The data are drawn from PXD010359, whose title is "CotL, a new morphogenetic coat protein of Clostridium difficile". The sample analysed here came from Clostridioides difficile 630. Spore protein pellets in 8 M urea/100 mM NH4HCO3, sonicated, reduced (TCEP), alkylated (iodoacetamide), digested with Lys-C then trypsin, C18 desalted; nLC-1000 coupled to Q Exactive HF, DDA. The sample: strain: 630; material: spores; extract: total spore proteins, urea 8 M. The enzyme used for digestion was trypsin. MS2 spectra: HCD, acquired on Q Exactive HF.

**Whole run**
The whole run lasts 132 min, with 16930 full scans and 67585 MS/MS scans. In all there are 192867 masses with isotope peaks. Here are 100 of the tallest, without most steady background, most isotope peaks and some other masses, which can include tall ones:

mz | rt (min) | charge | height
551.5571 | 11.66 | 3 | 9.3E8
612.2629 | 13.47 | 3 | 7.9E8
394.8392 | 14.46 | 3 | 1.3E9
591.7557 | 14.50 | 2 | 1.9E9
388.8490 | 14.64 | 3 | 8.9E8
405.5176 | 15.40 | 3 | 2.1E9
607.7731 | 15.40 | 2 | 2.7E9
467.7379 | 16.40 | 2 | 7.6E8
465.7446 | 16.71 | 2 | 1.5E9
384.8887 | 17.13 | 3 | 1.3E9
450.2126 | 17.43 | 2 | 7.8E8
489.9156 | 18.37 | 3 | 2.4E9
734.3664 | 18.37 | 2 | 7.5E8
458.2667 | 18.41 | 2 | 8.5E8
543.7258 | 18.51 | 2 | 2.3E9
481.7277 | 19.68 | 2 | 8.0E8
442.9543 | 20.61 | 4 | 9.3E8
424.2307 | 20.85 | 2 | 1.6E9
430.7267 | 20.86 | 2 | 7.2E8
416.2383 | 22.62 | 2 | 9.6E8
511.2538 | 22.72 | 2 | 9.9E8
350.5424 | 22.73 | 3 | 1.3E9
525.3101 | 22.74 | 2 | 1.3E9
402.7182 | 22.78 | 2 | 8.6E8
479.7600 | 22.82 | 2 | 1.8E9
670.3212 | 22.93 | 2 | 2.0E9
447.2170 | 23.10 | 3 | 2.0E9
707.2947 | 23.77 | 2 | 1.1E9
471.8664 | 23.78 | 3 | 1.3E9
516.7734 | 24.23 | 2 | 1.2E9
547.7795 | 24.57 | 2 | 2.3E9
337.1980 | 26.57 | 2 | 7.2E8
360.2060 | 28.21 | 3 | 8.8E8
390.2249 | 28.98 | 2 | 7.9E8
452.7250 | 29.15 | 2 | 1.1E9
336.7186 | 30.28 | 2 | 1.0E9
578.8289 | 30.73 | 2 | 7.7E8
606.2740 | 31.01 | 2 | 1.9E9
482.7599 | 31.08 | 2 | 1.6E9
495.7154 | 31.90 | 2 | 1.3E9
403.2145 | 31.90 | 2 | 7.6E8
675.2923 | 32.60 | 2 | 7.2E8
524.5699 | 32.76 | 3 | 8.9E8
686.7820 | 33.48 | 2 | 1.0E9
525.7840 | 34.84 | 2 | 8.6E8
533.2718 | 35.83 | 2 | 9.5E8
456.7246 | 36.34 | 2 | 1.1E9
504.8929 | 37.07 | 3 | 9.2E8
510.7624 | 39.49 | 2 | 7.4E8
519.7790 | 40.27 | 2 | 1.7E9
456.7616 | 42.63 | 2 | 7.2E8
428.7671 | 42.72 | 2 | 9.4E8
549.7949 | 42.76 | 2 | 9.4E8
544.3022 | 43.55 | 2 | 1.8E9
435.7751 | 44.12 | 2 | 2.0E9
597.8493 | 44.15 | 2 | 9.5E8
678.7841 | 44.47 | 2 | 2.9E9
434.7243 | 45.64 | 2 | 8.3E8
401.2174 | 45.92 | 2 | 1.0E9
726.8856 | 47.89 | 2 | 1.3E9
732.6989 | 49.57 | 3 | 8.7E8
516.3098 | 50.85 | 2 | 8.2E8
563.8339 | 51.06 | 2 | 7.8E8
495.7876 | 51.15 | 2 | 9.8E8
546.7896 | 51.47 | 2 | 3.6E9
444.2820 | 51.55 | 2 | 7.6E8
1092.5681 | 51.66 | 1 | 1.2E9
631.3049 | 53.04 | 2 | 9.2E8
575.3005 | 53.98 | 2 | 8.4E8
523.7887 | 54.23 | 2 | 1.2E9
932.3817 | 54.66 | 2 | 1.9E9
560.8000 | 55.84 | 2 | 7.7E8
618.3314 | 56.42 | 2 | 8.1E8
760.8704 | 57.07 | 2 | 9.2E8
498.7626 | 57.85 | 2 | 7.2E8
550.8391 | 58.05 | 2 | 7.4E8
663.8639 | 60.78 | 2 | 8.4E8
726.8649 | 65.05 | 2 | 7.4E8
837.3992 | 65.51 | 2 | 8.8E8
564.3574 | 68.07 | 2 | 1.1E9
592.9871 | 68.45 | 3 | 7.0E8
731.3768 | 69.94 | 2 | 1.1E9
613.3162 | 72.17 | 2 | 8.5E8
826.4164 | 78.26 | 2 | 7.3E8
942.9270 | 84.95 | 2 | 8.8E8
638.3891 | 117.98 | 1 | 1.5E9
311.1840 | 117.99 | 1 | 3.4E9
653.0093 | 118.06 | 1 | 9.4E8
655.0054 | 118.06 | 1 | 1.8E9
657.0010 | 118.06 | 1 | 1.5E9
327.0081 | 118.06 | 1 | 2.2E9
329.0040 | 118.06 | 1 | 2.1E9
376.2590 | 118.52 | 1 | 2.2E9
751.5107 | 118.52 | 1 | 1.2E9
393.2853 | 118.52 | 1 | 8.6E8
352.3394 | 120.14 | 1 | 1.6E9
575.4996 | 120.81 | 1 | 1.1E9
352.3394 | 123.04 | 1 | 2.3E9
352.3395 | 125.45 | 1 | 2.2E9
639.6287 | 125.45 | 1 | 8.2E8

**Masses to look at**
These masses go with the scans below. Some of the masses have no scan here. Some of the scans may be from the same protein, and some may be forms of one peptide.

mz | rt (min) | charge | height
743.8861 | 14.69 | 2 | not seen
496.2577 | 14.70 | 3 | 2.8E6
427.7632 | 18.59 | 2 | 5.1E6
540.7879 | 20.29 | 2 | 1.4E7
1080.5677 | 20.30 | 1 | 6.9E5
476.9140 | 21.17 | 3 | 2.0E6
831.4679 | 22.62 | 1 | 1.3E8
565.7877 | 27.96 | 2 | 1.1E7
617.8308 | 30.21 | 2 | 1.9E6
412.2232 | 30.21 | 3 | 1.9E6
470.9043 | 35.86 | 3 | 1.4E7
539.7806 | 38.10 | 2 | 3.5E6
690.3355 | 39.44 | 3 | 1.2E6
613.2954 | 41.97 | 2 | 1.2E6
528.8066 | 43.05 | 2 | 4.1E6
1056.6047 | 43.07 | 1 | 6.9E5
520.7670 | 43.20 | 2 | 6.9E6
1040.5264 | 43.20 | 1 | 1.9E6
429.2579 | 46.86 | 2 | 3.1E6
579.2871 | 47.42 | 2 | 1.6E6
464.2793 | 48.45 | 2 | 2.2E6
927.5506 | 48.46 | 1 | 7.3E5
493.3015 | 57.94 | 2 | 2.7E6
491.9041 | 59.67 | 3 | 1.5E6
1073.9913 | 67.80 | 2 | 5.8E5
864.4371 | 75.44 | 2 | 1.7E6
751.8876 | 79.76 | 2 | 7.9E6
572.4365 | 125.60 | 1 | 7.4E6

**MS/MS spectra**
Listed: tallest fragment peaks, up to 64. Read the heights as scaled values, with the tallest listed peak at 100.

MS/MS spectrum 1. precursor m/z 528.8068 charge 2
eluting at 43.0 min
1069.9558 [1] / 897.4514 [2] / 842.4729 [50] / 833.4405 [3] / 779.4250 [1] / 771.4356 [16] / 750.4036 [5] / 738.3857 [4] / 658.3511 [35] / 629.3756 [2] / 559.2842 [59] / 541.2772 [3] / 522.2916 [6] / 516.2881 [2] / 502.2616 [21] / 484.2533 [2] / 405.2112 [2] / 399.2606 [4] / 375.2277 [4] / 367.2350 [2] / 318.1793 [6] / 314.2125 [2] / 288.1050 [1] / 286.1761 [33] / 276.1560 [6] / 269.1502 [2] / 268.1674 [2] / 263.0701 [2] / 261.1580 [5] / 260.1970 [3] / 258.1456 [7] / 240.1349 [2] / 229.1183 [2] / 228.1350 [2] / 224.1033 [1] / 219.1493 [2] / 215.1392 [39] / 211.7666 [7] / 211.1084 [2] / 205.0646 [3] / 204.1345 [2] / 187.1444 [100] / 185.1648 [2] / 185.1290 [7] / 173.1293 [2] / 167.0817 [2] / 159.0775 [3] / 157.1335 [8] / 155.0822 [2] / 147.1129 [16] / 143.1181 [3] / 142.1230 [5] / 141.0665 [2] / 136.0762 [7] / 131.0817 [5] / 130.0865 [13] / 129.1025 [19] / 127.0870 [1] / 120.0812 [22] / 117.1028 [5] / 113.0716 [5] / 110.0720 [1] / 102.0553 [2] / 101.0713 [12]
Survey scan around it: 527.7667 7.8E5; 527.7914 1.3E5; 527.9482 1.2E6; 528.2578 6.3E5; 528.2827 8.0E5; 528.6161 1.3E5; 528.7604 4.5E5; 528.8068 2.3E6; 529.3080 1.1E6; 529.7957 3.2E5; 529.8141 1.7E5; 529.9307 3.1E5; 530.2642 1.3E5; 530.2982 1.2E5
Hits:
  TIALVGPSGGGK [confident]
Source protein: ABC-type transport system, multidrug-family ATP-binding/permease protein (CD630_10840, Q18AT8)
Interpreted peaks: [(187.14, "a2"), (559.28, "y7"), (842.47, "y10"), (215.14, "b2"), (658.35, "y8"), (286.18, "b3"), (502.26, "y6"), (129.10, "y1-H2O"), (771.44, "y9"), (147.11, "y1"), (130.09, "y1-NH3"), (157.13, "internal-IA-CO"), (185.13, "internal-IA"), (318.18, "y4"), (261.16, "y3"), (399.26, "b4"), (541.28, "y7-H2O"), (155.08, "internal-GP"), (204.13, "y2"), (484.25, "y6-H2O"), (268.17, "b3-H2O"), (367.24, "internal-LVGP"), (405.21, "y5"), (127.09, "internal-GP-CO")]

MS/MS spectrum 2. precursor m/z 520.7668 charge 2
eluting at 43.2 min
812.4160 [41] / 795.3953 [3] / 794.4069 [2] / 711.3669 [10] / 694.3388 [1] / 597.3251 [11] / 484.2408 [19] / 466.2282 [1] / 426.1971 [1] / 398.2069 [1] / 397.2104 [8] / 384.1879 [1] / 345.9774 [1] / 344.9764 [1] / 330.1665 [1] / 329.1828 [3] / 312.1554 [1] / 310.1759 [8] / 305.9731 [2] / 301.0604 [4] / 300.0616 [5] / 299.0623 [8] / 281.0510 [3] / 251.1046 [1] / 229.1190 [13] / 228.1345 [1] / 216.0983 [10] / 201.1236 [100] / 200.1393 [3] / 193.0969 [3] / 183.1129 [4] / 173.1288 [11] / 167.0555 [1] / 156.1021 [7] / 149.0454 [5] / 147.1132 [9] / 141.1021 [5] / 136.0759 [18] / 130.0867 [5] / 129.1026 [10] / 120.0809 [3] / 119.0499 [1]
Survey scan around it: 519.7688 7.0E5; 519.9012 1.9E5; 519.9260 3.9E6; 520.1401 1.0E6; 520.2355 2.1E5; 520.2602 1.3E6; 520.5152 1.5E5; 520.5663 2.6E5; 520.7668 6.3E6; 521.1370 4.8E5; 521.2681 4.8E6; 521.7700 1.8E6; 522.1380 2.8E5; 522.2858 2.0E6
Hits:
  DITNISSYK [confident]
Source protein: Transcriptional regulator, GntR family (CD630_13830, Q18BQ4)
Interpreted peaks: [(201.12, "a2"), (812.42, "y7"), (484.24, "y4"), (136.08, "imm(Y)"), (229.12, "b2"), (597.33, "y5"), (711.37, "y6"), (216.10, "internal-TN"), (129.10, "y1-H2O"), (147.11, "y1"), (397.21, "y3"), (310.18, "y2"), (130.09, "y1-NH3"), (329.18, "internal-ITN"), (200.14, "internal-NI-CO"), (795.40, "y7-NH3"), (794.41, "y7-H2O"), (694.34, "y6-NH3"), (251.10, "internal-SY"), (228.13, "internal-NI"), (426.20, "b4-H2O"), (312.16, "b3-H2O"), (466.23, "y4-H2O"), (330.17, "b3")]

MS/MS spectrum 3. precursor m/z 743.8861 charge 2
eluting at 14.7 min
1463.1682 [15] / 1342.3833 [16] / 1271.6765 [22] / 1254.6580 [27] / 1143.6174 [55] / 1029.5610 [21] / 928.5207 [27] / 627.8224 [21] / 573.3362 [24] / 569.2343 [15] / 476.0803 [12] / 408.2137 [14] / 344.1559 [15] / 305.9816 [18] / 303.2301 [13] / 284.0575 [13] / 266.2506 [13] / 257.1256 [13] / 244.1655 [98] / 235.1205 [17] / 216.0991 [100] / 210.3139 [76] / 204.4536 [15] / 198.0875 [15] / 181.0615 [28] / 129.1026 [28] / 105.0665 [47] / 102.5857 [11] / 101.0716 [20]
Hits:
  SQQNTGNAINSKPK [probable]
Source protein: Membrane protein (CD630_28200, Q183Q7)
Interpreted peaks: [(216.10, "b2"), (244.17, "y2"), (1143.62, "y11"), (129.10, "y1-H2O"), (1254.66, "y12-NH3"), (928.52, "y9"), (573.34, "y5"), (1271.68, "y12"), (627.82, "y12-NH3 2+"), (1029.56, "y10"), (101.07, "imm(Q)"), (344.16, "b3"), (198.09, "b2-H2O"), (257.13, "internal-QQ")]

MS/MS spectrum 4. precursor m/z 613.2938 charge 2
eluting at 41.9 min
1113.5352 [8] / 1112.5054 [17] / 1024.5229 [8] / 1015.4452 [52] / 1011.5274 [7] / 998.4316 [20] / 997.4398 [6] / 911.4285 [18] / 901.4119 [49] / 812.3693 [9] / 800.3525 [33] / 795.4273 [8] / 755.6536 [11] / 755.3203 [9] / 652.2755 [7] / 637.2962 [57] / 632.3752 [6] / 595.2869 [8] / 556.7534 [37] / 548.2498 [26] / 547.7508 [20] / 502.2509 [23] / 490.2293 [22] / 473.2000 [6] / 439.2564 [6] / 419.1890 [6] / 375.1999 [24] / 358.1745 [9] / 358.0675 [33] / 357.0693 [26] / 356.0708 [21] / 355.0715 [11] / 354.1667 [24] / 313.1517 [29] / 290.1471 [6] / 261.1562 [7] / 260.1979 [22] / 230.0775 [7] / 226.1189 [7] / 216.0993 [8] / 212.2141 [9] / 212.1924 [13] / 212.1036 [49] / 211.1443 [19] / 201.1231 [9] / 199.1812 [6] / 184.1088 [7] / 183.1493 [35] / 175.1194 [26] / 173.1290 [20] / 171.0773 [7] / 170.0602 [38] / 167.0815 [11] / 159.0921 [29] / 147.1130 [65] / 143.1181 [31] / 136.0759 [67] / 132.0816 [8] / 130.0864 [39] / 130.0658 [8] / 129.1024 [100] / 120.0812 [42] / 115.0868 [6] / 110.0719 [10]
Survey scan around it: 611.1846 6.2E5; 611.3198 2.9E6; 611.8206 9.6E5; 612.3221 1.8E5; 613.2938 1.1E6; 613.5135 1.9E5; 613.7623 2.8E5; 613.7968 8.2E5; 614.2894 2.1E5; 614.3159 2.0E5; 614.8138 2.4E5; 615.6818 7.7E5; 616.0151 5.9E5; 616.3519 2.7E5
Hits:
  LPNTYFDNNK [confident]
Source protein: ABC-type transport system, multidrug-family ATP-binding/permease protein (CD630_10840, Q18AT8)
Interpreted peaks: [(129.10, "y1-H2O"), (136.08, "imm(Y)"), (147.11, "y1"), (637.30, "y5"), (1015.45, "y8"), (901.41, "y7"), (212.10, "internal-PN"), (120.08, "imm(F)"), (130.09, "y1-NH3"), (556.75, "y9 2+"), (183.15, "a2"), (800.35, "y6"), (313.15, "internal-PNT"), (548.25, "y9-NH3 2+"), (375.20, "y3"), (490.23, "y4"), (547.75, "y9-H2O 2+"), (998.43, "y8-NH3"), (211.14, "b2"), (1112.51, "y9"), (358.17, "y3-NH3"), (216.10, "internal-NT"), (230.08, "internal-DN"), (261.16, "y2"), (184.11, "internal-PN-CO"), (997.44, "y8-H2O"), (473.20, "y4-NH3")]

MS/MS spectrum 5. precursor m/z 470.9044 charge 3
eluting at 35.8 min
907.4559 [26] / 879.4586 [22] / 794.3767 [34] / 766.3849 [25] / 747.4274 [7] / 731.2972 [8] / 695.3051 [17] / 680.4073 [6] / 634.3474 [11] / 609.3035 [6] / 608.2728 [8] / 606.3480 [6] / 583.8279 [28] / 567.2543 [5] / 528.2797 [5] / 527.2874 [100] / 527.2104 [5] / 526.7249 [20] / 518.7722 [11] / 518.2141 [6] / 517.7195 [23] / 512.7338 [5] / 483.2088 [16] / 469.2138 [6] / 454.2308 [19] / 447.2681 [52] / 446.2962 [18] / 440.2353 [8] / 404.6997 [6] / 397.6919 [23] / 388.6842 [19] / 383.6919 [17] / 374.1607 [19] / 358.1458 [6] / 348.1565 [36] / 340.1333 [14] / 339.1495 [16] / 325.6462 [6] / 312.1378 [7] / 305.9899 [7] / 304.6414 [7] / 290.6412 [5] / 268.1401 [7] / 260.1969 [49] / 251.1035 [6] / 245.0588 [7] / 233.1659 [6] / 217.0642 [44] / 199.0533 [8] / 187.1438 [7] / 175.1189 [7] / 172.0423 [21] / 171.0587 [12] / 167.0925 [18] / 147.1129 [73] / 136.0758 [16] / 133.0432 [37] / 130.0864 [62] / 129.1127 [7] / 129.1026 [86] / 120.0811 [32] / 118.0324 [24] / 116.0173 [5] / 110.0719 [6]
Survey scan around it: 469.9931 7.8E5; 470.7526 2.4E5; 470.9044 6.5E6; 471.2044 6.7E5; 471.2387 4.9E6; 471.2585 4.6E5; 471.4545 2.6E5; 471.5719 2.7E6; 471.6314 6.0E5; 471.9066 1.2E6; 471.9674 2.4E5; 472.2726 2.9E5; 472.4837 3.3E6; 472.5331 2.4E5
Hits:
  C(+39.99)TIC(+57.02)GRPHSVLK [probable]
Source protein: Small ribosomal subunit protein uS14 (rpsZ, Q18CH1)
Interpreted peaks: [(527.29, "y9 2+"), (129.10, "y1-H2O"), (147.11, "y1"), (130.09, "y1-NH3"), (447.27, "y8 2+"), (260.20, "y2"), (217.06, "a2"), (133.04, "imm(C(cam))"), (583.83, "y10 2+"), (517.72, "b9-H2O 2+"), (526.72, "b9 2+"), (374.16, "internal-C(+57.02)GR"), (446.30, "y4"), (483.21, "b8 2+"), (340.13, "b3-H2O"), (634.35, "y11 2+"), (518.77, "y9-NH3 2+"), (731.30, "b6"), (245.06, "b2"), (129.11, "imm(R)"), (110.07, "imm(H)"), (358.15, "b3"), (680.41, "y6"), (518.21, "b9-NH3 2+"), (116.02, "a1"), (567.25, "b10-H2O 2+")]

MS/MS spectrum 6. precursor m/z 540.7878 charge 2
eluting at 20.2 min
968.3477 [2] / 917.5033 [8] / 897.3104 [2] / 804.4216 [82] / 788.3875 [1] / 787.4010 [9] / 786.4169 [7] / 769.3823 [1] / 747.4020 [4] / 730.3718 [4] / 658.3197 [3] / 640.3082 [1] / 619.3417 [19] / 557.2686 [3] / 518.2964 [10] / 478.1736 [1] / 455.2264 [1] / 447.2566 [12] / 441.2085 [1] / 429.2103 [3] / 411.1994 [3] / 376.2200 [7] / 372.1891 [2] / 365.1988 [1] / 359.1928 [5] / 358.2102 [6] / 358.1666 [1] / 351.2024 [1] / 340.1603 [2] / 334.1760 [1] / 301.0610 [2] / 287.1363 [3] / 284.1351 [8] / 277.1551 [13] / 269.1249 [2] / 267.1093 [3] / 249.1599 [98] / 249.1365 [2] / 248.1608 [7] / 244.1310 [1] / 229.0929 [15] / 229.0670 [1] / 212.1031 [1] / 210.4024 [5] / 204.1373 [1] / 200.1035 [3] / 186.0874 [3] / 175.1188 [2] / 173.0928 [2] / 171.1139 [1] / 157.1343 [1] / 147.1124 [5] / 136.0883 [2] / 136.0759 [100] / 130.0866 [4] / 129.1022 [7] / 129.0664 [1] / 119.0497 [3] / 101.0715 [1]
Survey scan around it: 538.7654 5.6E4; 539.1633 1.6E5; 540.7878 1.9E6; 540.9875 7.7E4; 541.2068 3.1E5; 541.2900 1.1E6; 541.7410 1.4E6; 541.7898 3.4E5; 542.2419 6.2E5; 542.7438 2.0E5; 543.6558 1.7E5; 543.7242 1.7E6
Hits:
  YIGQTAAQTK [confident]
Source protein: Transcriptional regulator, GntR family (CD630_13830, Q18BQ4)
Interpreted peaks: [(136.08, "imm(Y)"), (249.16, "a2"), (804.42, "y8"), (619.34, "y6"), (277.16, "b2"), (447.26, "y4"), (518.30, "y5"), (787.40, "y8-NH3"), (917.50, "y9"), (786.42, "y8-H2O"), (248.16, "y2"), (129.10, "y1-H2O"), (376.22, "y3"), (358.21, "y3-H2O"), (359.19, "y3-NH3"), (147.11, "y1"), (730.37, "y7-NH3"), (747.40, "y7"), (130.09, "y1-NH3"), (200.10, "internal-AQ"), (287.14, "internal-GQT"), (186.09, "internal-GQ"), (173.09, "internal-TA"), (269.12, "internal-GQT-H2O"), (372.19, "internal-QTAA"), (365.20, "y7-H2O 2+"), (101.07, "imm(Q)"), (334.18, "b3"), (171.11, "internal-IG"), (244.13, "internal-TAA")]

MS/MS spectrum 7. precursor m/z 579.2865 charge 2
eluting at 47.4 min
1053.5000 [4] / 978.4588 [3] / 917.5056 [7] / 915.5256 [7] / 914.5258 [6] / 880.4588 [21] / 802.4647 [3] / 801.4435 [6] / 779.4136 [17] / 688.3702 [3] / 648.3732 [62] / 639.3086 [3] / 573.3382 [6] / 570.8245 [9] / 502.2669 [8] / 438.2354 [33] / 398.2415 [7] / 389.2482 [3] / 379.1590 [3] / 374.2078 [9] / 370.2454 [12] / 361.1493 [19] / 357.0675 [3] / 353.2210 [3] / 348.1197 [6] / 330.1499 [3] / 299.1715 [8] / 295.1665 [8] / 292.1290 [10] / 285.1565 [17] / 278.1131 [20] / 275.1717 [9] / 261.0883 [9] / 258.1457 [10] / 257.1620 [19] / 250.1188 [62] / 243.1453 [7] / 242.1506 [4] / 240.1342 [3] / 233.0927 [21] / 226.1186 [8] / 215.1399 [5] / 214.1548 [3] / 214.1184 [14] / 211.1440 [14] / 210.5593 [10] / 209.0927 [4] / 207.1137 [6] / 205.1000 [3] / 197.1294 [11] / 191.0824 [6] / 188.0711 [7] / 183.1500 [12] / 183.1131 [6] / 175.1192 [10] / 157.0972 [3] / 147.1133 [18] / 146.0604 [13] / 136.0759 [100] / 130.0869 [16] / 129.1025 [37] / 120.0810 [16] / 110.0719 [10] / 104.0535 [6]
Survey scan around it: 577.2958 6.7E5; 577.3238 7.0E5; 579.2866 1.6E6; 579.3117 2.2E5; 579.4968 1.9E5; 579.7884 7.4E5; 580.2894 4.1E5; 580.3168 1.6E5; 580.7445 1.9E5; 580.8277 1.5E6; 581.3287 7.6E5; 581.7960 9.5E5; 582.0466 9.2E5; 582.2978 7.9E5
Hits:
  NYTMPIYQK [confident]
Source protein: Transcriptional regulator, GntR family (CD630_13830, Q18BQ4)
Interpreted peaks: [(136.08, "imm(Y)"), (250.12, "a2"), (648.37, "y5"), (129.10, "y1-H2O"), (438.24, "y3"), (880.46, "y7"), (278.11, "b2"), (361.15, "b3-H2O"), (257.16, "y2-H2O"), (147.11, "y1"), (779.41, "y6"), (130.09, "y1-NH3"), (211.14, "internal-PI"), (183.15, "internal-PI-CO"), (292.13, "internal-YQ"), (258.15, "y2-NH3"), (374.21, "internal-PIY"), (275.17, "y2"), (261.09, "b2-NH3"), (502.27, "internal-PIYQ"), (104.05, "imm(M)"), (379.16, "b3"), (330.15, "internal-TMP")]

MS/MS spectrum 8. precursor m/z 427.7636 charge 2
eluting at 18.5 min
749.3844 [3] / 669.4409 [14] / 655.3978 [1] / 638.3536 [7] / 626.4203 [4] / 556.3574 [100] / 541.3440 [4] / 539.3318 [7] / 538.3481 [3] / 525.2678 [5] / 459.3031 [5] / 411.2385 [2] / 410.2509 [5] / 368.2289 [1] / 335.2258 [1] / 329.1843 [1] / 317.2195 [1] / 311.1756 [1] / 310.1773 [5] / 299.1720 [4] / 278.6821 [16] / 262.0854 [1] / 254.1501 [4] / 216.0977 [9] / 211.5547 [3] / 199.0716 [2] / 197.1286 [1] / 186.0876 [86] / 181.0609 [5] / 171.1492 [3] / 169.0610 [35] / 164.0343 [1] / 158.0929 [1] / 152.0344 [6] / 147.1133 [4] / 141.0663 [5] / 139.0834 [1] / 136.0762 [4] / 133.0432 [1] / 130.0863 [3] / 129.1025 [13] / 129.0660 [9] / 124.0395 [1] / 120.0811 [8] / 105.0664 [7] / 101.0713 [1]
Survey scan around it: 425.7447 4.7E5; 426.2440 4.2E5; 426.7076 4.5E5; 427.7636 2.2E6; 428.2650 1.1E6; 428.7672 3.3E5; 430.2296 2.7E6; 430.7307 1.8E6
Hits:
  GQIPGVRK [confident]
Source protein: Small ribosomal subunit protein uS14 (rpsZ, Q18CH1)
Interpreted peaks: [(556.36, "y5"), (186.09, "b2"), (169.06, "b2-NH3"), (278.68, "y5 2+"), (669.44, "y6"), (129.10, "y1-H2O"), (539.33, "y5-NH3"), (459.30, "y4"), (410.25, "internal-PGVR"), (147.11, "y1"), (299.17, "b3"), (254.15, "internal-PGV"), (130.09, "y1-NH3"), (158.09, "a2"), (101.07, "imm(Q)"), (335.23, "y6 2+")]

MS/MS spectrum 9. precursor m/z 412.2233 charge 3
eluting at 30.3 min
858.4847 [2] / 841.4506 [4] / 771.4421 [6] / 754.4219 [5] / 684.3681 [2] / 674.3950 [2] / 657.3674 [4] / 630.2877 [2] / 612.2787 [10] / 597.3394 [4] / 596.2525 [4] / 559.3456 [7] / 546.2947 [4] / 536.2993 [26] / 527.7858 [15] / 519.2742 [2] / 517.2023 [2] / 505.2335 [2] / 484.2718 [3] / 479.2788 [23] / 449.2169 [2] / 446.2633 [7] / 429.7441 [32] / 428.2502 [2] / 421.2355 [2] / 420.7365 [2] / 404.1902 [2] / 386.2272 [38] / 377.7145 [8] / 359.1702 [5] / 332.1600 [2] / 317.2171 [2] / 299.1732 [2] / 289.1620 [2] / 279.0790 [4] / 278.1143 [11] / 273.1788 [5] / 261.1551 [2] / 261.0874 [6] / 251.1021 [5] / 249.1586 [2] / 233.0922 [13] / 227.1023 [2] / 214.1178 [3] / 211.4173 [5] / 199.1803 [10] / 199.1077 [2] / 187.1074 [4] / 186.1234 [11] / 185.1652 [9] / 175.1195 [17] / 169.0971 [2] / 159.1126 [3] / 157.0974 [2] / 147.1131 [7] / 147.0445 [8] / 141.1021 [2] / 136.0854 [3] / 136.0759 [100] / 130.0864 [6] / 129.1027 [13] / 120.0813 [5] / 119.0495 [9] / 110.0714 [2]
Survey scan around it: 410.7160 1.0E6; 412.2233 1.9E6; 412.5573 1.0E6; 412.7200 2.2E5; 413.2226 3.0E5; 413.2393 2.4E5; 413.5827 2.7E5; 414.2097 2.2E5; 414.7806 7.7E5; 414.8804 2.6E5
Hits:
  YNVSPETIRR [confident]
Source protein: Transcriptional regulator, GntR family (CD630_13830, Q18BQ4)
Interpreted peaks: [(136.08, "imm(Y)"), (386.23, "y6 2+"), (429.74, "y7 2+"), (536.30, "y9 2+"), (479.28, "y8 2+"), (175.12, "y1"), (527.79, "y9-NH3 2+"), (278.11, "b2"), (186.12, "internal-NV-CO"), (377.71, "y6-NH3 2+"), (771.44, "y6"), (261.09, "b2-NH3"), (754.42, "y6-NH3"), (273.18, "y4 2+"), (359.17, "b3-H2O"), (657.37, "y5-NH3"), (841.45, "y7-NH3"), (187.11, "internal-VS"), (597.34, "internal-PETIR"), (214.12, "internal-NV"), (159.11, "internal-VS-CO"), (421.24, "y7-NH3 2+"), (858.48, "y7"), (674.40, "y5"), (169.10, "internal-VS-H2O"), (420.74, "y7-H2O 2+"), (199.11, "internal-PE-CO"), (227.10, "internal-PE")]

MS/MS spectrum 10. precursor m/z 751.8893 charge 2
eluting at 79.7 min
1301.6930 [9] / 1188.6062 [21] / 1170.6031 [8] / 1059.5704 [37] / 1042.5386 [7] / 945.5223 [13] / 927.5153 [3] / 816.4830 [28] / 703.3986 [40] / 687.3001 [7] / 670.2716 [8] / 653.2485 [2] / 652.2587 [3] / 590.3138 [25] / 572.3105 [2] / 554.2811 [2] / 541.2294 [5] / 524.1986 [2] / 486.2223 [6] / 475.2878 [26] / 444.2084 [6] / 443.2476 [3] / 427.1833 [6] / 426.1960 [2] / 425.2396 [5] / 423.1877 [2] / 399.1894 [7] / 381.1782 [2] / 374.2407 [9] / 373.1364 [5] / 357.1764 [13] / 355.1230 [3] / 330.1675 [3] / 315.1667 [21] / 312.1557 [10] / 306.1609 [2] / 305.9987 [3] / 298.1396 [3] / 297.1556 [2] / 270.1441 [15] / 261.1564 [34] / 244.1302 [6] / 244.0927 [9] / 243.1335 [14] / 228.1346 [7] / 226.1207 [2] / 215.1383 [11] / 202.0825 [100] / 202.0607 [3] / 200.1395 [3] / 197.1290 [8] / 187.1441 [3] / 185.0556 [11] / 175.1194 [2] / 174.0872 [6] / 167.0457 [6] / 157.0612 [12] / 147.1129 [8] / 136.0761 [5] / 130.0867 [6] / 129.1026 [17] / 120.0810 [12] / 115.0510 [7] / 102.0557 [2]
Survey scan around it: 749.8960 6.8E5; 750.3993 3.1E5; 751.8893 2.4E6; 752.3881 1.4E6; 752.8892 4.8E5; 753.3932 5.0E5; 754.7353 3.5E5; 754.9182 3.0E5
Hits:
  SNLENEILDTINK [confident]
Source protein: Transcriptional regulator, GntR family (CD630_13830, Q18BQ4)
Interpreted peaks: [(202.08, "b2"), (703.40, "y6"), (1059.57, "y9"), (261.16, "y2"), (816.48, "y7"), (475.29, "y4"), (590.31, "y5"), (1188.61, "y10"), (315.17, "b3"), (129.10, "y1-H2O"), (243.13, "internal-LE"), (357.18, "internal-NLE"), (945.52, "y8"), (185.06, "b2-NH3"), (215.14, "internal-TI"), (312.16, "internal-LDT-H2O"), (374.24, "y3"), (1301.69, "y11"), (244.09, "internal-EN"), (147.11, "y1"), (670.27, "b6-NH3"), (197.13, "internal-TI-H2O"), (1170.60, "y10-H2O"), (228.13, "internal-NL"), (687.30, "b6"), (1042.54, "y9-NH3"), (174.09, "a2"), (486.22, "internal-LENE"), (244.13, "y2-NH3"), (444.21, "b4"), (130.09, "y1-NH3"), (427.18, "b4-NH3"), (373.14, "internal-ENE"), (541.23, "b5-NH3"), (298.14, "b3-NH3"), (927.52, "y8-H2O"), (330.17, "internal-LDT"), (443.25, "internal-ILDT"), (200.14, "internal-NL-CO"), (187.14, "internal-TI-CO"), (355.12, "internal-ENE-H2O"), (297.16, "b3-H2O"), (102.06, "imm(E)"), (426.20, "b4-H2O"), (572.31, "y5-H2O")]

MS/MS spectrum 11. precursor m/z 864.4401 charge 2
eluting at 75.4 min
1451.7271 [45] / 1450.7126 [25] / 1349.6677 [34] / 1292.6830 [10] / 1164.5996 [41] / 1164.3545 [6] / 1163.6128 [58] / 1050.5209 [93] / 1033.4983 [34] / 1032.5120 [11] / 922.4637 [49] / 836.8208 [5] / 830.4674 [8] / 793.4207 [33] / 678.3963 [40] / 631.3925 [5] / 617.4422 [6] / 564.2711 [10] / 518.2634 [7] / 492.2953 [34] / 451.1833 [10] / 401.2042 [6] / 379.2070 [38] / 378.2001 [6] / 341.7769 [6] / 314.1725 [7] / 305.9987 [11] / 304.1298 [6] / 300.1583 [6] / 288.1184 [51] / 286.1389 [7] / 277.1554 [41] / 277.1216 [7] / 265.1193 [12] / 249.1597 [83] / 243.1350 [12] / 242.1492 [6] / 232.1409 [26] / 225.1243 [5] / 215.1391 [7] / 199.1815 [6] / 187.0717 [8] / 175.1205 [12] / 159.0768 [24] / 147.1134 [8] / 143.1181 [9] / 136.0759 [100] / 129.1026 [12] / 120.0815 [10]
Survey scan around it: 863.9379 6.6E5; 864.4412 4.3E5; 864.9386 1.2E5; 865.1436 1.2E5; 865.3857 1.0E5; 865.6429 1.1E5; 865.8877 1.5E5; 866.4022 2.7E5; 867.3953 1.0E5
Hits:
  IYTGEIQEDSVLFGR as its M+1 isotope [confident]
Source protein: Transcriptional regulator, GntR family (CD630_13830, Q18BQ4)
Interpreted peaks: [(136.08, "imm(Y)"), (1050.52, "y9"), (249.16, "a2"), (1163.61, "y10"), (288.12, "internal-TGE"), (922.46, "y8"), (1451.73, "y13 M+1"), (277.16, "b2"), (678.40, "y6"), (379.21, "y3"), (1349.67, "y12"), (492.30, "y4"), (1033.50, "y9-NH3"), (793.42, "y7"), (232.14, "y2"), (1450.71, "y13"), (159.08, "internal-TG"), (243.14, "internal-EI"), (175.12, "y1"), (265.12, "internal-YT"), (1032.51, "y9-H2O"), (564.27, "b5"), (451.18, "internal-YTGE"), (120.08, "imm(F)"), (187.07, "internal-GE"), (215.14, "internal-EI-CO"), (300.16, "internal-GEI"), (242.15, "internal-IQ"), (401.20, "internal-TGEI"), (378.20, "b3"), (225.12, "internal-EI-H2O")]

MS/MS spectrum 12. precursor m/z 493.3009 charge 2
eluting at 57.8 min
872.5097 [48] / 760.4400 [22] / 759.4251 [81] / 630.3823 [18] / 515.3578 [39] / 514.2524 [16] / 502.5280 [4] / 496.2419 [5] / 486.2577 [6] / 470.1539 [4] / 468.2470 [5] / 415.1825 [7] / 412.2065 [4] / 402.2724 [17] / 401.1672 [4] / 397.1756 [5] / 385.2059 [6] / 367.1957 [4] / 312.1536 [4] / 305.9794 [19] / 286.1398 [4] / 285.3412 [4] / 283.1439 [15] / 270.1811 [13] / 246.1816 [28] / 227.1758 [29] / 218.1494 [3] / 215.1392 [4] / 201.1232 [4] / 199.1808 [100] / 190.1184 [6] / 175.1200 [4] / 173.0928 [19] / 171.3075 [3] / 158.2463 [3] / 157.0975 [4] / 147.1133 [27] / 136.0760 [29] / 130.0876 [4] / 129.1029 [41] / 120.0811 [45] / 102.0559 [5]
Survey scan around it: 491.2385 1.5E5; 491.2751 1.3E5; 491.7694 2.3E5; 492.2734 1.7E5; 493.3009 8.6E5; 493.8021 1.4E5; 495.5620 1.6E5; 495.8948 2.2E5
Hits:
  ILEDIGVVK [confident]
Source protein: Transcriptional regulator, GntR family (CD630_13830, Q18BQ4)
Interpreted peaks: [(199.18, "a2"), (759.43, "y7"), (872.51, "y8"), (129.10, "y1-H2O"), (515.36, "y5"), (227.18, "b2"), (246.18, "y2"), (147.11, "y1"), (630.38, "y6"), (402.27, "y4"), (270.18, "internal-IGV"), (415.18, "internal-EDIG"), (385.21, "internal-DIGV"), (102.06, "imm(E)"), (130.09, "y1-NH3"), (157.10, "internal-GV"), (286.14, "internal-DIG")]

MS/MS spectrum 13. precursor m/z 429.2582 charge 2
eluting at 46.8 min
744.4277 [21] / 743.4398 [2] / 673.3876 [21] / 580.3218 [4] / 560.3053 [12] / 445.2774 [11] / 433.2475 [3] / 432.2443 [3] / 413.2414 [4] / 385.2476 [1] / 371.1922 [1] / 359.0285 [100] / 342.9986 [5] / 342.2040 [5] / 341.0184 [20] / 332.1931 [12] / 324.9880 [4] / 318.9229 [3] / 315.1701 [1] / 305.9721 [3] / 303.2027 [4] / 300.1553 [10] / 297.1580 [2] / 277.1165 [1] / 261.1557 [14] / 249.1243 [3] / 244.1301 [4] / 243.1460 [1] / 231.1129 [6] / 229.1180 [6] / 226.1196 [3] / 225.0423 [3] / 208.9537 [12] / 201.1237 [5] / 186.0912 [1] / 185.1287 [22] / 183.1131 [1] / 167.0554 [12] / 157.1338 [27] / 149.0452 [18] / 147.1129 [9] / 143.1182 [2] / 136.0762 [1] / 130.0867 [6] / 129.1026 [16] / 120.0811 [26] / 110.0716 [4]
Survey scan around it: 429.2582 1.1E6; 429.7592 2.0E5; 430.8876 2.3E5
Hits:
  IALDIANK [confident]
Source protein: Transcriptional regulator, GntR family (CD630_13830, Q18BQ4)
Interpreted peaks: [(157.13, "a2"), (185.13, "b2"), (673.39, "y6"), (744.43, "y7"), (129.10, "y1-H2O"), (261.16, "y2"), (560.31, "y5"), (332.19, "y3"), (445.28, "y4"), (300.16, "internal-ALD"), (147.11, "y1"), (130.09, "y1-NH3"), (342.20, "internal-LDI"), (413.24, "b4"), (244.13, "y2-NH3"), (385.25, "a4"), (243.15, "y2-H2O"), (315.17, "y3-NH3")]

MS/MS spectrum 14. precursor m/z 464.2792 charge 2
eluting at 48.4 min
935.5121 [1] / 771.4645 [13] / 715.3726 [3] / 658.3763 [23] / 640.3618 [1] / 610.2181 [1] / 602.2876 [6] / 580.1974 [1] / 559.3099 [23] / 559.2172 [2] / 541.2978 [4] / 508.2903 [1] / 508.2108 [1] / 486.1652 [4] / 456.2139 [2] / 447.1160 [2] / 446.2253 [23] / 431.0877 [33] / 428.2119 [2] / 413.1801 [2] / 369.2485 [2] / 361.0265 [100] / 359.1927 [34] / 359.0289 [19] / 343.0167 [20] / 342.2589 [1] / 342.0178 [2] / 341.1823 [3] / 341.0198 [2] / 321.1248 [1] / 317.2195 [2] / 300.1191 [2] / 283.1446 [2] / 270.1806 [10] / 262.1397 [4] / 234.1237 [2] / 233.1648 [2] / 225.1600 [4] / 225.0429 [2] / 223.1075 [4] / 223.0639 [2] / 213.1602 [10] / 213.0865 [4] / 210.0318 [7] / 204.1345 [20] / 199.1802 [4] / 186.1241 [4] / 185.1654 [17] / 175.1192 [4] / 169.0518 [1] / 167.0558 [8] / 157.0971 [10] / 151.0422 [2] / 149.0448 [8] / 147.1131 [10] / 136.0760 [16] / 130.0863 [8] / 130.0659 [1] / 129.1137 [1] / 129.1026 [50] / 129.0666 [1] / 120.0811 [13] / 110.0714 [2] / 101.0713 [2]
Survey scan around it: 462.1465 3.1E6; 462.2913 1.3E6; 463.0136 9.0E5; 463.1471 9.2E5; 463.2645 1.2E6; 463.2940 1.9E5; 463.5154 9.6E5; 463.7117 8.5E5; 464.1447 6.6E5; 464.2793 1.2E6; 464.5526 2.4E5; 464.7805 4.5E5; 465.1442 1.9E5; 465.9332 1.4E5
Hits:
  GVIVLSPDK [confident]
Source protein: Transcriptional regulator, GntR family (CD630_13830, Q18BQ4)
Interpreted peaks: [(129.10, "a2"), (359.19, "y3"), (559.31, "y5"), (446.23, "y4"), (658.38, "y6"), (771.46, "y7"), (270.18, "b3"), (147.11, "y1"), (157.10, "b2"), (130.09, "y1-NH3"), (262.14, "y2"), (541.30, "y5-H2O"), (341.18, "y3-H2O"), (428.21, "y4-H2O"), (300.12, "internal-SPD"), (369.25, "b4"), (640.36, "y6-H2O")]

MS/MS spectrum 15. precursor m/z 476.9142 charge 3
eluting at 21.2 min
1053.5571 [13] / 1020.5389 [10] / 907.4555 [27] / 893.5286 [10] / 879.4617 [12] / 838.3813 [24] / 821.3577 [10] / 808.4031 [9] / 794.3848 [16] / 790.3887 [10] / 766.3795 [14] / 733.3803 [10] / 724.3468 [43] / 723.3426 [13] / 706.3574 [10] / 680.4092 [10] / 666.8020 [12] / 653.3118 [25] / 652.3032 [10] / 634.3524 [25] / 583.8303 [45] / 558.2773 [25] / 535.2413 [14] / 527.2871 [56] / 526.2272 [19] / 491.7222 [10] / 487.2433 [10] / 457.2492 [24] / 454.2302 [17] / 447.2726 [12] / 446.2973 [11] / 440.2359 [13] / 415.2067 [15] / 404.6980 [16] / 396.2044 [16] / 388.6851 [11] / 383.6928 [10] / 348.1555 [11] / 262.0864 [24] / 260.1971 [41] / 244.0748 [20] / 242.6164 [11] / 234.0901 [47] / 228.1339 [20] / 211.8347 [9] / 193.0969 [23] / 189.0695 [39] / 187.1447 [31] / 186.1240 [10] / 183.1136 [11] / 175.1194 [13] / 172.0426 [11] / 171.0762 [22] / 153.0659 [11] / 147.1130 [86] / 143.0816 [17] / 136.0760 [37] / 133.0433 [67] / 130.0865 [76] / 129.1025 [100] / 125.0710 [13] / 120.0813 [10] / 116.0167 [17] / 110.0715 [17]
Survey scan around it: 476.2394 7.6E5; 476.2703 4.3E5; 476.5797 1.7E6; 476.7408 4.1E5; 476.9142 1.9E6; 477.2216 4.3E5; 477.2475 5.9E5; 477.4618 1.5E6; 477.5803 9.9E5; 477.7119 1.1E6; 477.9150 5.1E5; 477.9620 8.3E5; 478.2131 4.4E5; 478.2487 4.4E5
Hits:
  C(+57.02)TIC(+57.02)GRPHSVLK as its M+1 isotope [confident]
Source protein: Small ribosomal subunit protein uS14 (rpsZ, Q18CH1)
Interpreted peaks: [(129.10, "y1-H2O"), (147.11, "y1"), (130.09, "y1-NH3"), (133.04, "a1"), (527.29, "y9 2+"), (234.09, "a2"), (583.83, "y10 2+"), (260.20, "y2"), (634.35, "y11 2+"), (262.09, "b2"), (244.07, "b2-H2O"), (526.23, "b9-H2O 2+"), (110.07, "imm(H)"), (535.24, "b9 2+"), (1053.56, "y9"), (447.27, "y8 2+"), (446.30, "y4"), (680.41, "y6"), (491.72, "b8 2+"), (893.53, "y8"), (487.24, "internal-IC(+57.02)GR")]

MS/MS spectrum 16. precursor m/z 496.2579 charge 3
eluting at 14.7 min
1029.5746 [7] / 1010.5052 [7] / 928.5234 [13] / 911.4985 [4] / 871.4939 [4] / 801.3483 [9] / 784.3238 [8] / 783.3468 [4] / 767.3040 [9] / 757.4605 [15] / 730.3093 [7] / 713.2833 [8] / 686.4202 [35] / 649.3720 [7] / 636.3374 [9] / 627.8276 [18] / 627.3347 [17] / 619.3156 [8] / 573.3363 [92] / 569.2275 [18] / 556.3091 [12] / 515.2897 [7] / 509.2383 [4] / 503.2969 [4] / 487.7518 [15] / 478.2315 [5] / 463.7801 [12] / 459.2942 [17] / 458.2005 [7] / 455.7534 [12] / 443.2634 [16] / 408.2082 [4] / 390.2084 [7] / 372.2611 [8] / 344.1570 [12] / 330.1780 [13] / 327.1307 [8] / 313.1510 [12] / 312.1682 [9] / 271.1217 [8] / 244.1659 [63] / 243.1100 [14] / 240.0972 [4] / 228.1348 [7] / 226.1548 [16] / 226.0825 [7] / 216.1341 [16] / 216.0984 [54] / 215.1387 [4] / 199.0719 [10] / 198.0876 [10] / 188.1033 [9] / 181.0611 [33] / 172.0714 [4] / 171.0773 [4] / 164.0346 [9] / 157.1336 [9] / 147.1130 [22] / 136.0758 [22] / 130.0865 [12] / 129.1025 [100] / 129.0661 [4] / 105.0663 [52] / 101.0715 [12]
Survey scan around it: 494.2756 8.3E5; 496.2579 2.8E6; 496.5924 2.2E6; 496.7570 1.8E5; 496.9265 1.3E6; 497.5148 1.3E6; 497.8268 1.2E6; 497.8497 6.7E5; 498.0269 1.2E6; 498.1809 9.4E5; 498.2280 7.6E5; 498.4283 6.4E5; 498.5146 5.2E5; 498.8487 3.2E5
Same neutral mass as scan 3, at another charge and at about the same time. The peaks in common include that scan's b2, b3, y2, y5, y9 and y10.
Hits:
  SQQNTGNAINSKPK [confident]
Source protein: Membrane protein (CD630_28200, Q183Q7)
Interpreted peaks: [(129.10, "y1-H2O"), (573.34, "y5"), (244.17, "y2"), (216.10, "b2"), (686.42, "y6"), (147.11, "y1"), (627.83, "y12-NH3 2+"), (627.33, "y12-H2O 2+"), (459.29, "y4"), (216.13, "internal-SK"), (226.15, "y2-H2O"), (443.26, "internal-INSK"), (757.46, "y7"), (243.11, "internal-QN"), (928.52, "y9"), (330.18, "internal-NSK"), (556.31, "y5-NH3"), (344.16, "b3"), (101.07, "imm(Q)"), (130.09, "y1-NH3"), (198.09, "b2-H2O"), (199.07, "b2-NH3"), (636.34, "y12 2+"), (801.35, "b8"), (188.10, "a2"), (312.17, "internal-NSK-H2O"), (784.32, "b8-NH3"), (713.28, "b7-NH3"), (372.26, "y3"), (327.13, "b3-NH3"), (458.20, "b4"), (228.13, "internal-IN"), (730.31, "b7"), (515.29, "y10 2+"), (1029.57, "y10"), (871.49, "y8"), (172.07, "internal-GN"), (911.50, "y9-NH3"), (783.35, "b8-H2O")]

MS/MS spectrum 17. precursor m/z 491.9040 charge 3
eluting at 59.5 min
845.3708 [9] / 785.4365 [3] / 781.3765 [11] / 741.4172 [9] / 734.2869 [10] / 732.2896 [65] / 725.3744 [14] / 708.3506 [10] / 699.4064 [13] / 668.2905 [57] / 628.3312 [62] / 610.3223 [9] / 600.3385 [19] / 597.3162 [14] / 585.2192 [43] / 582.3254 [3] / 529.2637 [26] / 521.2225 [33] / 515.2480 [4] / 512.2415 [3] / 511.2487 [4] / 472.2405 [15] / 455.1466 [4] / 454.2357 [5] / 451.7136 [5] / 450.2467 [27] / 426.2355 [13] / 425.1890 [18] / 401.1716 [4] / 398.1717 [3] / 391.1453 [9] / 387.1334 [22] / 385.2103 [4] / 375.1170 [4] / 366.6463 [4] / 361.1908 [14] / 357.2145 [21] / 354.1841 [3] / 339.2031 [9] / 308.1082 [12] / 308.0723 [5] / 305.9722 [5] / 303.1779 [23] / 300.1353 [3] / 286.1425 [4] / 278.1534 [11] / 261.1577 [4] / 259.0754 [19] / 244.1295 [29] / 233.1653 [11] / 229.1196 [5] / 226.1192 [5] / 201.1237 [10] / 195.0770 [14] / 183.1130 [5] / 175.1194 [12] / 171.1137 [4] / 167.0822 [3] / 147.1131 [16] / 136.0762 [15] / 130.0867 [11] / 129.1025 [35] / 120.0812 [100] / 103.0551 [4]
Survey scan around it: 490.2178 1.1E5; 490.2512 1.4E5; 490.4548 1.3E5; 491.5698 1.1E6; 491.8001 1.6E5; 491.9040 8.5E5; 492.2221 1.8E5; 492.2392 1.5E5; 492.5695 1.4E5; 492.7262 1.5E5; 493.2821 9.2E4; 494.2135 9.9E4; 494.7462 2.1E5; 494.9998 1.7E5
Hits: unidentified

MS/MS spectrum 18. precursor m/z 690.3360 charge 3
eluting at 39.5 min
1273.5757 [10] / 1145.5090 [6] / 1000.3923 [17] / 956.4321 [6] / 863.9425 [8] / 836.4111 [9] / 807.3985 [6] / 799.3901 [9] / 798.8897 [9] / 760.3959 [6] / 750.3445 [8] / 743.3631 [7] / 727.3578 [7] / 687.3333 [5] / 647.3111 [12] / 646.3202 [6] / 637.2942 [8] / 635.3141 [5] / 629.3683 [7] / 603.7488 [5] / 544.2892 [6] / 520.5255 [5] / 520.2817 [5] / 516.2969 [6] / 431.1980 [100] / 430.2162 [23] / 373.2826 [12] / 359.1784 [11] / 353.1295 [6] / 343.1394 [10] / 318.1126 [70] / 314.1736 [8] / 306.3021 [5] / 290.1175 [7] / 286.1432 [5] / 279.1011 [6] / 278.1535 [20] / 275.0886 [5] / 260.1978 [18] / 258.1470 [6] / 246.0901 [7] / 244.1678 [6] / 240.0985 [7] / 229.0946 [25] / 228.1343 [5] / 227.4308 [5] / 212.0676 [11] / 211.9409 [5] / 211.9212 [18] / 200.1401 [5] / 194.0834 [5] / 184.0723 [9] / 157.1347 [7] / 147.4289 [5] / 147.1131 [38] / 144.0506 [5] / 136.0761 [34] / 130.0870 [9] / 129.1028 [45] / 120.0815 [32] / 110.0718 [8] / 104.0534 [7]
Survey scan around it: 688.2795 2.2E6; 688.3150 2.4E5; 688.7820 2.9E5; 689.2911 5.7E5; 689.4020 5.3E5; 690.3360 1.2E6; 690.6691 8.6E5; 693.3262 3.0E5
Hits:
  NNNIQIVKEEHDDEIMK [confident]
Source protein: 6-phospho-beta-glucosidase, bglA (bglA, Q18DC7)
Interpreted peaks: [(129.10, "y1-H2O"), (147.11, "y1"), (229.09, "b2"), (278.15, "y2"), (212.07, "b2-NH3"), (343.14, "b3"), (1273.58, "y10"), (130.09, "y1-NH3"), (799.39, "y13-NH3 2+ M+1"), (798.89, "y13-NH3 2+"), (863.94, "y14 2+"), (637.29, "y10 2+"), (750.34, "y6"), (110.07, "imm(H)"), (743.36, "y12 2+"), (104.05, "imm(M)"), (807.40, "y13 2+"), (635.31, "y5"), (520.28, "y4")]

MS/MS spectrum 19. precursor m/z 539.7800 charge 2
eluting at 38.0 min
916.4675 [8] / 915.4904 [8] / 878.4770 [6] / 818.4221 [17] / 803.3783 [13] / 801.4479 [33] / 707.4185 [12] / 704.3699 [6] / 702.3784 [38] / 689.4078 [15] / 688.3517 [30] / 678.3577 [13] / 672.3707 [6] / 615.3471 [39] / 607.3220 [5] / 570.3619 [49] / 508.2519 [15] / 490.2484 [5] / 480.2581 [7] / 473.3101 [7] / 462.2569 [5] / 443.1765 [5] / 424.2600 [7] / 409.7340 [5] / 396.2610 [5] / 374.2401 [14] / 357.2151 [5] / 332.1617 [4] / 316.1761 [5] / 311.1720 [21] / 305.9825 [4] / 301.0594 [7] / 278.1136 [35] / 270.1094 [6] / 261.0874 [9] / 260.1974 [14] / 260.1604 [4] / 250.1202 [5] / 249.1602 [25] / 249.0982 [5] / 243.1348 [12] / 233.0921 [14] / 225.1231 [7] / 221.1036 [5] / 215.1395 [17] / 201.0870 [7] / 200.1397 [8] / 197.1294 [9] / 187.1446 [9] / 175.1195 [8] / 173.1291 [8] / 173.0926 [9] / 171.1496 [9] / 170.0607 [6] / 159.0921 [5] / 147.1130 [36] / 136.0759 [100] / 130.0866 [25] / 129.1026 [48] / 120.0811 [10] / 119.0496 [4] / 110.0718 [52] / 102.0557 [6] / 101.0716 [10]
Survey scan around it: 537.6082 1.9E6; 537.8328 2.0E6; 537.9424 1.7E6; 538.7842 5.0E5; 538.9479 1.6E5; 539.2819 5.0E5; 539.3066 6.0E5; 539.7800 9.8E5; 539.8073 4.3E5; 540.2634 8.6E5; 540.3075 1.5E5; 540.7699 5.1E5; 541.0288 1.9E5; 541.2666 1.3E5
Relative to scan 9, the neutral mass is about 156.10 Da lighter. Shared peaks include that scan's b2 and y1. Moved by the same mass: scan 9's y6 to 615.35 (y5 here), y7 to 702.38 (y6 here).
Hits:
  YNVSPETIR [confident]
Source protein: Transcriptional regulator, GntR family (CD630_13830, Q18BQ4)
Interpreted peaks: [(136.08, "imm(Y)"), (615.35, "y5"), (702.38, "y6"), (278.11, "b2"), (801.45, "y7"), (261.09, "b2-NH3"), (175.12, "y1"), (915.49, "y8"), (102.06, "imm(E)"), (250.12, "a2")]
Further peaks fit a co-eluting peptide: YLDPESEVK (2+, m/z 540.27): y1 147.11, y4 462.26, y6 688.35, y7 803.38, y8 916.47

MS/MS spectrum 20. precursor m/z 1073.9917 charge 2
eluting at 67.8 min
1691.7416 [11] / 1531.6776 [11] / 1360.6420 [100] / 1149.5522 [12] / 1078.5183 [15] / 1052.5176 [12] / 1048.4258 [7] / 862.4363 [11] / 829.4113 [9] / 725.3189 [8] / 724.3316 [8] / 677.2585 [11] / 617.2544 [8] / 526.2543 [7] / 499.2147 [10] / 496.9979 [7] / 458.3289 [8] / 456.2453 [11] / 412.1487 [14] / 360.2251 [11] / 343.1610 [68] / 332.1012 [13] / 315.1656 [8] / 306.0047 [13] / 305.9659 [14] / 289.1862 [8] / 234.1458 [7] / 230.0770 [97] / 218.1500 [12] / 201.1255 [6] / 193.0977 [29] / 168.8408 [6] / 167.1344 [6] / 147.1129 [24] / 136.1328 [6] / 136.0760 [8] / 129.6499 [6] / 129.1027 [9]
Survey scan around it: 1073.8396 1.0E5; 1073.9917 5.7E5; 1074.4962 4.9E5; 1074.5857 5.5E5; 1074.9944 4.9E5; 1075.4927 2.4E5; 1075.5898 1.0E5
Hits:
  DNILC(+57.02)GNPNATDEEMIAAAK [confident]
Source protein: ABC-type transport system, multidrug-family ATP-binding/permease protein (CD630_10840, Q18AT8)
Interpreted peaks: [(1360.64, "y13"), (230.08, "b2"), (343.16, "b3"), (147.11, "y1"), (1078.52, "y10"), (332.10, "internal-C(+57.02)GN"), (218.15, "y2"), (1149.55, "y11"), (360.23, "y4"), (456.25, "b4"), (1691.74, "y16"), (862.44, "y8"), (499.21, "internal-PNATD"), (129.10, "y1-H2O"), (289.19, "y3"), (315.17, "a3"), (201.13, "y2-NH3")]

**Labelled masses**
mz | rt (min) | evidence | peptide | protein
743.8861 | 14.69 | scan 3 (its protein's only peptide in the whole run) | SQQNTGNAINSKPK | Membrane protein (Q183Q7) (rests on one peptide)
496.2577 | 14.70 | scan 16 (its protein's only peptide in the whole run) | SQQNTGNAINSKPK | Membrane protein (Q183Q7) (rests on one peptide)
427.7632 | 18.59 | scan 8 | GQIPGVRK | rpsZ
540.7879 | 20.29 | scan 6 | YIGQTAAQTK | Transcriptional regulator, GntR family (Q18BQ4)
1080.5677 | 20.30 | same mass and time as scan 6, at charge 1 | YIGQTAAQTK | Transcriptional regulator, GntR family (Q18BQ4)
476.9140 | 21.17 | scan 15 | C(+57.02)TIC(+57.02)GRPHSVLK as its M+1 isotope | rpsZ
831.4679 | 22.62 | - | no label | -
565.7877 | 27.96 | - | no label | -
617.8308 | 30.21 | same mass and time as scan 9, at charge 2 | YNVSPETIRR | Transcriptional regulator, GntR family (Q18BQ4)
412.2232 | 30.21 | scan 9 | YNVSPETIRR | Transcriptional regulator, GntR family (Q18BQ4)
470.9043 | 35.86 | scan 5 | C(+39.99)TIC(+57.02)GRPHSVLK | rpsZ
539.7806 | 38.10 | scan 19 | YNVSPETIR | Transcriptional regulator, GntR family (Q18BQ4)
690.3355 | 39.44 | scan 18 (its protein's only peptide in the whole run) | NNNIQIVKEEHDDEIMK | bglA (rests on one peptide)
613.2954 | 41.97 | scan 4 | LPNTYFDNNK | ABC-type transport system, multidrug-family ATP-binding/permease protein (Q18AT8)
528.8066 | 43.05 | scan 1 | TIALVGPSGGGK | ABC-type transport system, multidrug-family ATP-binding/permease protein (Q18AT8)
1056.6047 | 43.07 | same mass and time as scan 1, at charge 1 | TIALVGPSGGGK | ABC-type transport system, multidrug-family ATP-binding/permease protein (Q18AT8)
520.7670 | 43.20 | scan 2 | DITNISSYK | Transcriptional regulator, GntR family (Q18BQ4)
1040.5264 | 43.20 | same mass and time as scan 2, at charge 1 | DITNISSYK | Transcriptional regulator, GntR family (Q18BQ4)
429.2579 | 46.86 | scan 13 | IALDIANK | Transcriptional regulator, GntR family (Q18BQ4)
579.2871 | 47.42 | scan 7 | NYTMPIYQK | Transcriptional regulator, GntR family (Q18BQ4)
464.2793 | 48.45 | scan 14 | GVIVLSPDK | Transcriptional regulator, GntR family (Q18BQ4)
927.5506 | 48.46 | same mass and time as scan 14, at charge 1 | GVIVLSPDK | Transcriptional regulator, GntR family (Q18BQ4)
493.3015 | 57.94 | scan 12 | ILEDIGVVK | Transcriptional regulator, GntR family (Q18BQ4)
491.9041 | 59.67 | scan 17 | no label | -
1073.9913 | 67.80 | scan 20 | DNILC(+57.02)GNPNATDEEMIAAAK | ABC-type transport system, multidrug-family ATP-binding/permease protein (Q18AT8)
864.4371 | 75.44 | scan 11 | IYTGEIQEDSVLFGR as its M+1 isotope | Transcriptional regulator, GntR family (Q18BQ4)
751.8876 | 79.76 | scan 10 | SNLENEILDTINK | Transcriptional regulator, GntR family (Q18BQ4)
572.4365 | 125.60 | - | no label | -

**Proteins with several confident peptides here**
- Scans 1, 4 and 20: 3 peptides of ABC-type transport system, multidrug-family ATP-binding/permease protein (CD630_10840, Q18AT8). These scans cover residues 100-109, 360-371 and 424-443 of its 566 residues.
- Scans 2, 6, 7, 9, 10, 11, 12, 13, 14 and 19: 10 peptides of Transcriptional regulator, GntR family (CD630_13830, Q18BQ4). These scans cover residues 4-35, 42-51, 55-63, 69-77, 87-95, 106-118 and 145-154 of its 209 residues.
- Scans 5, 8 and 15: 2 peptides of Small ribosomal subunit protein uS14 (rpsZ, Q18CH1). These scans cover residues 24-35 and 51-58 of its 61 residues.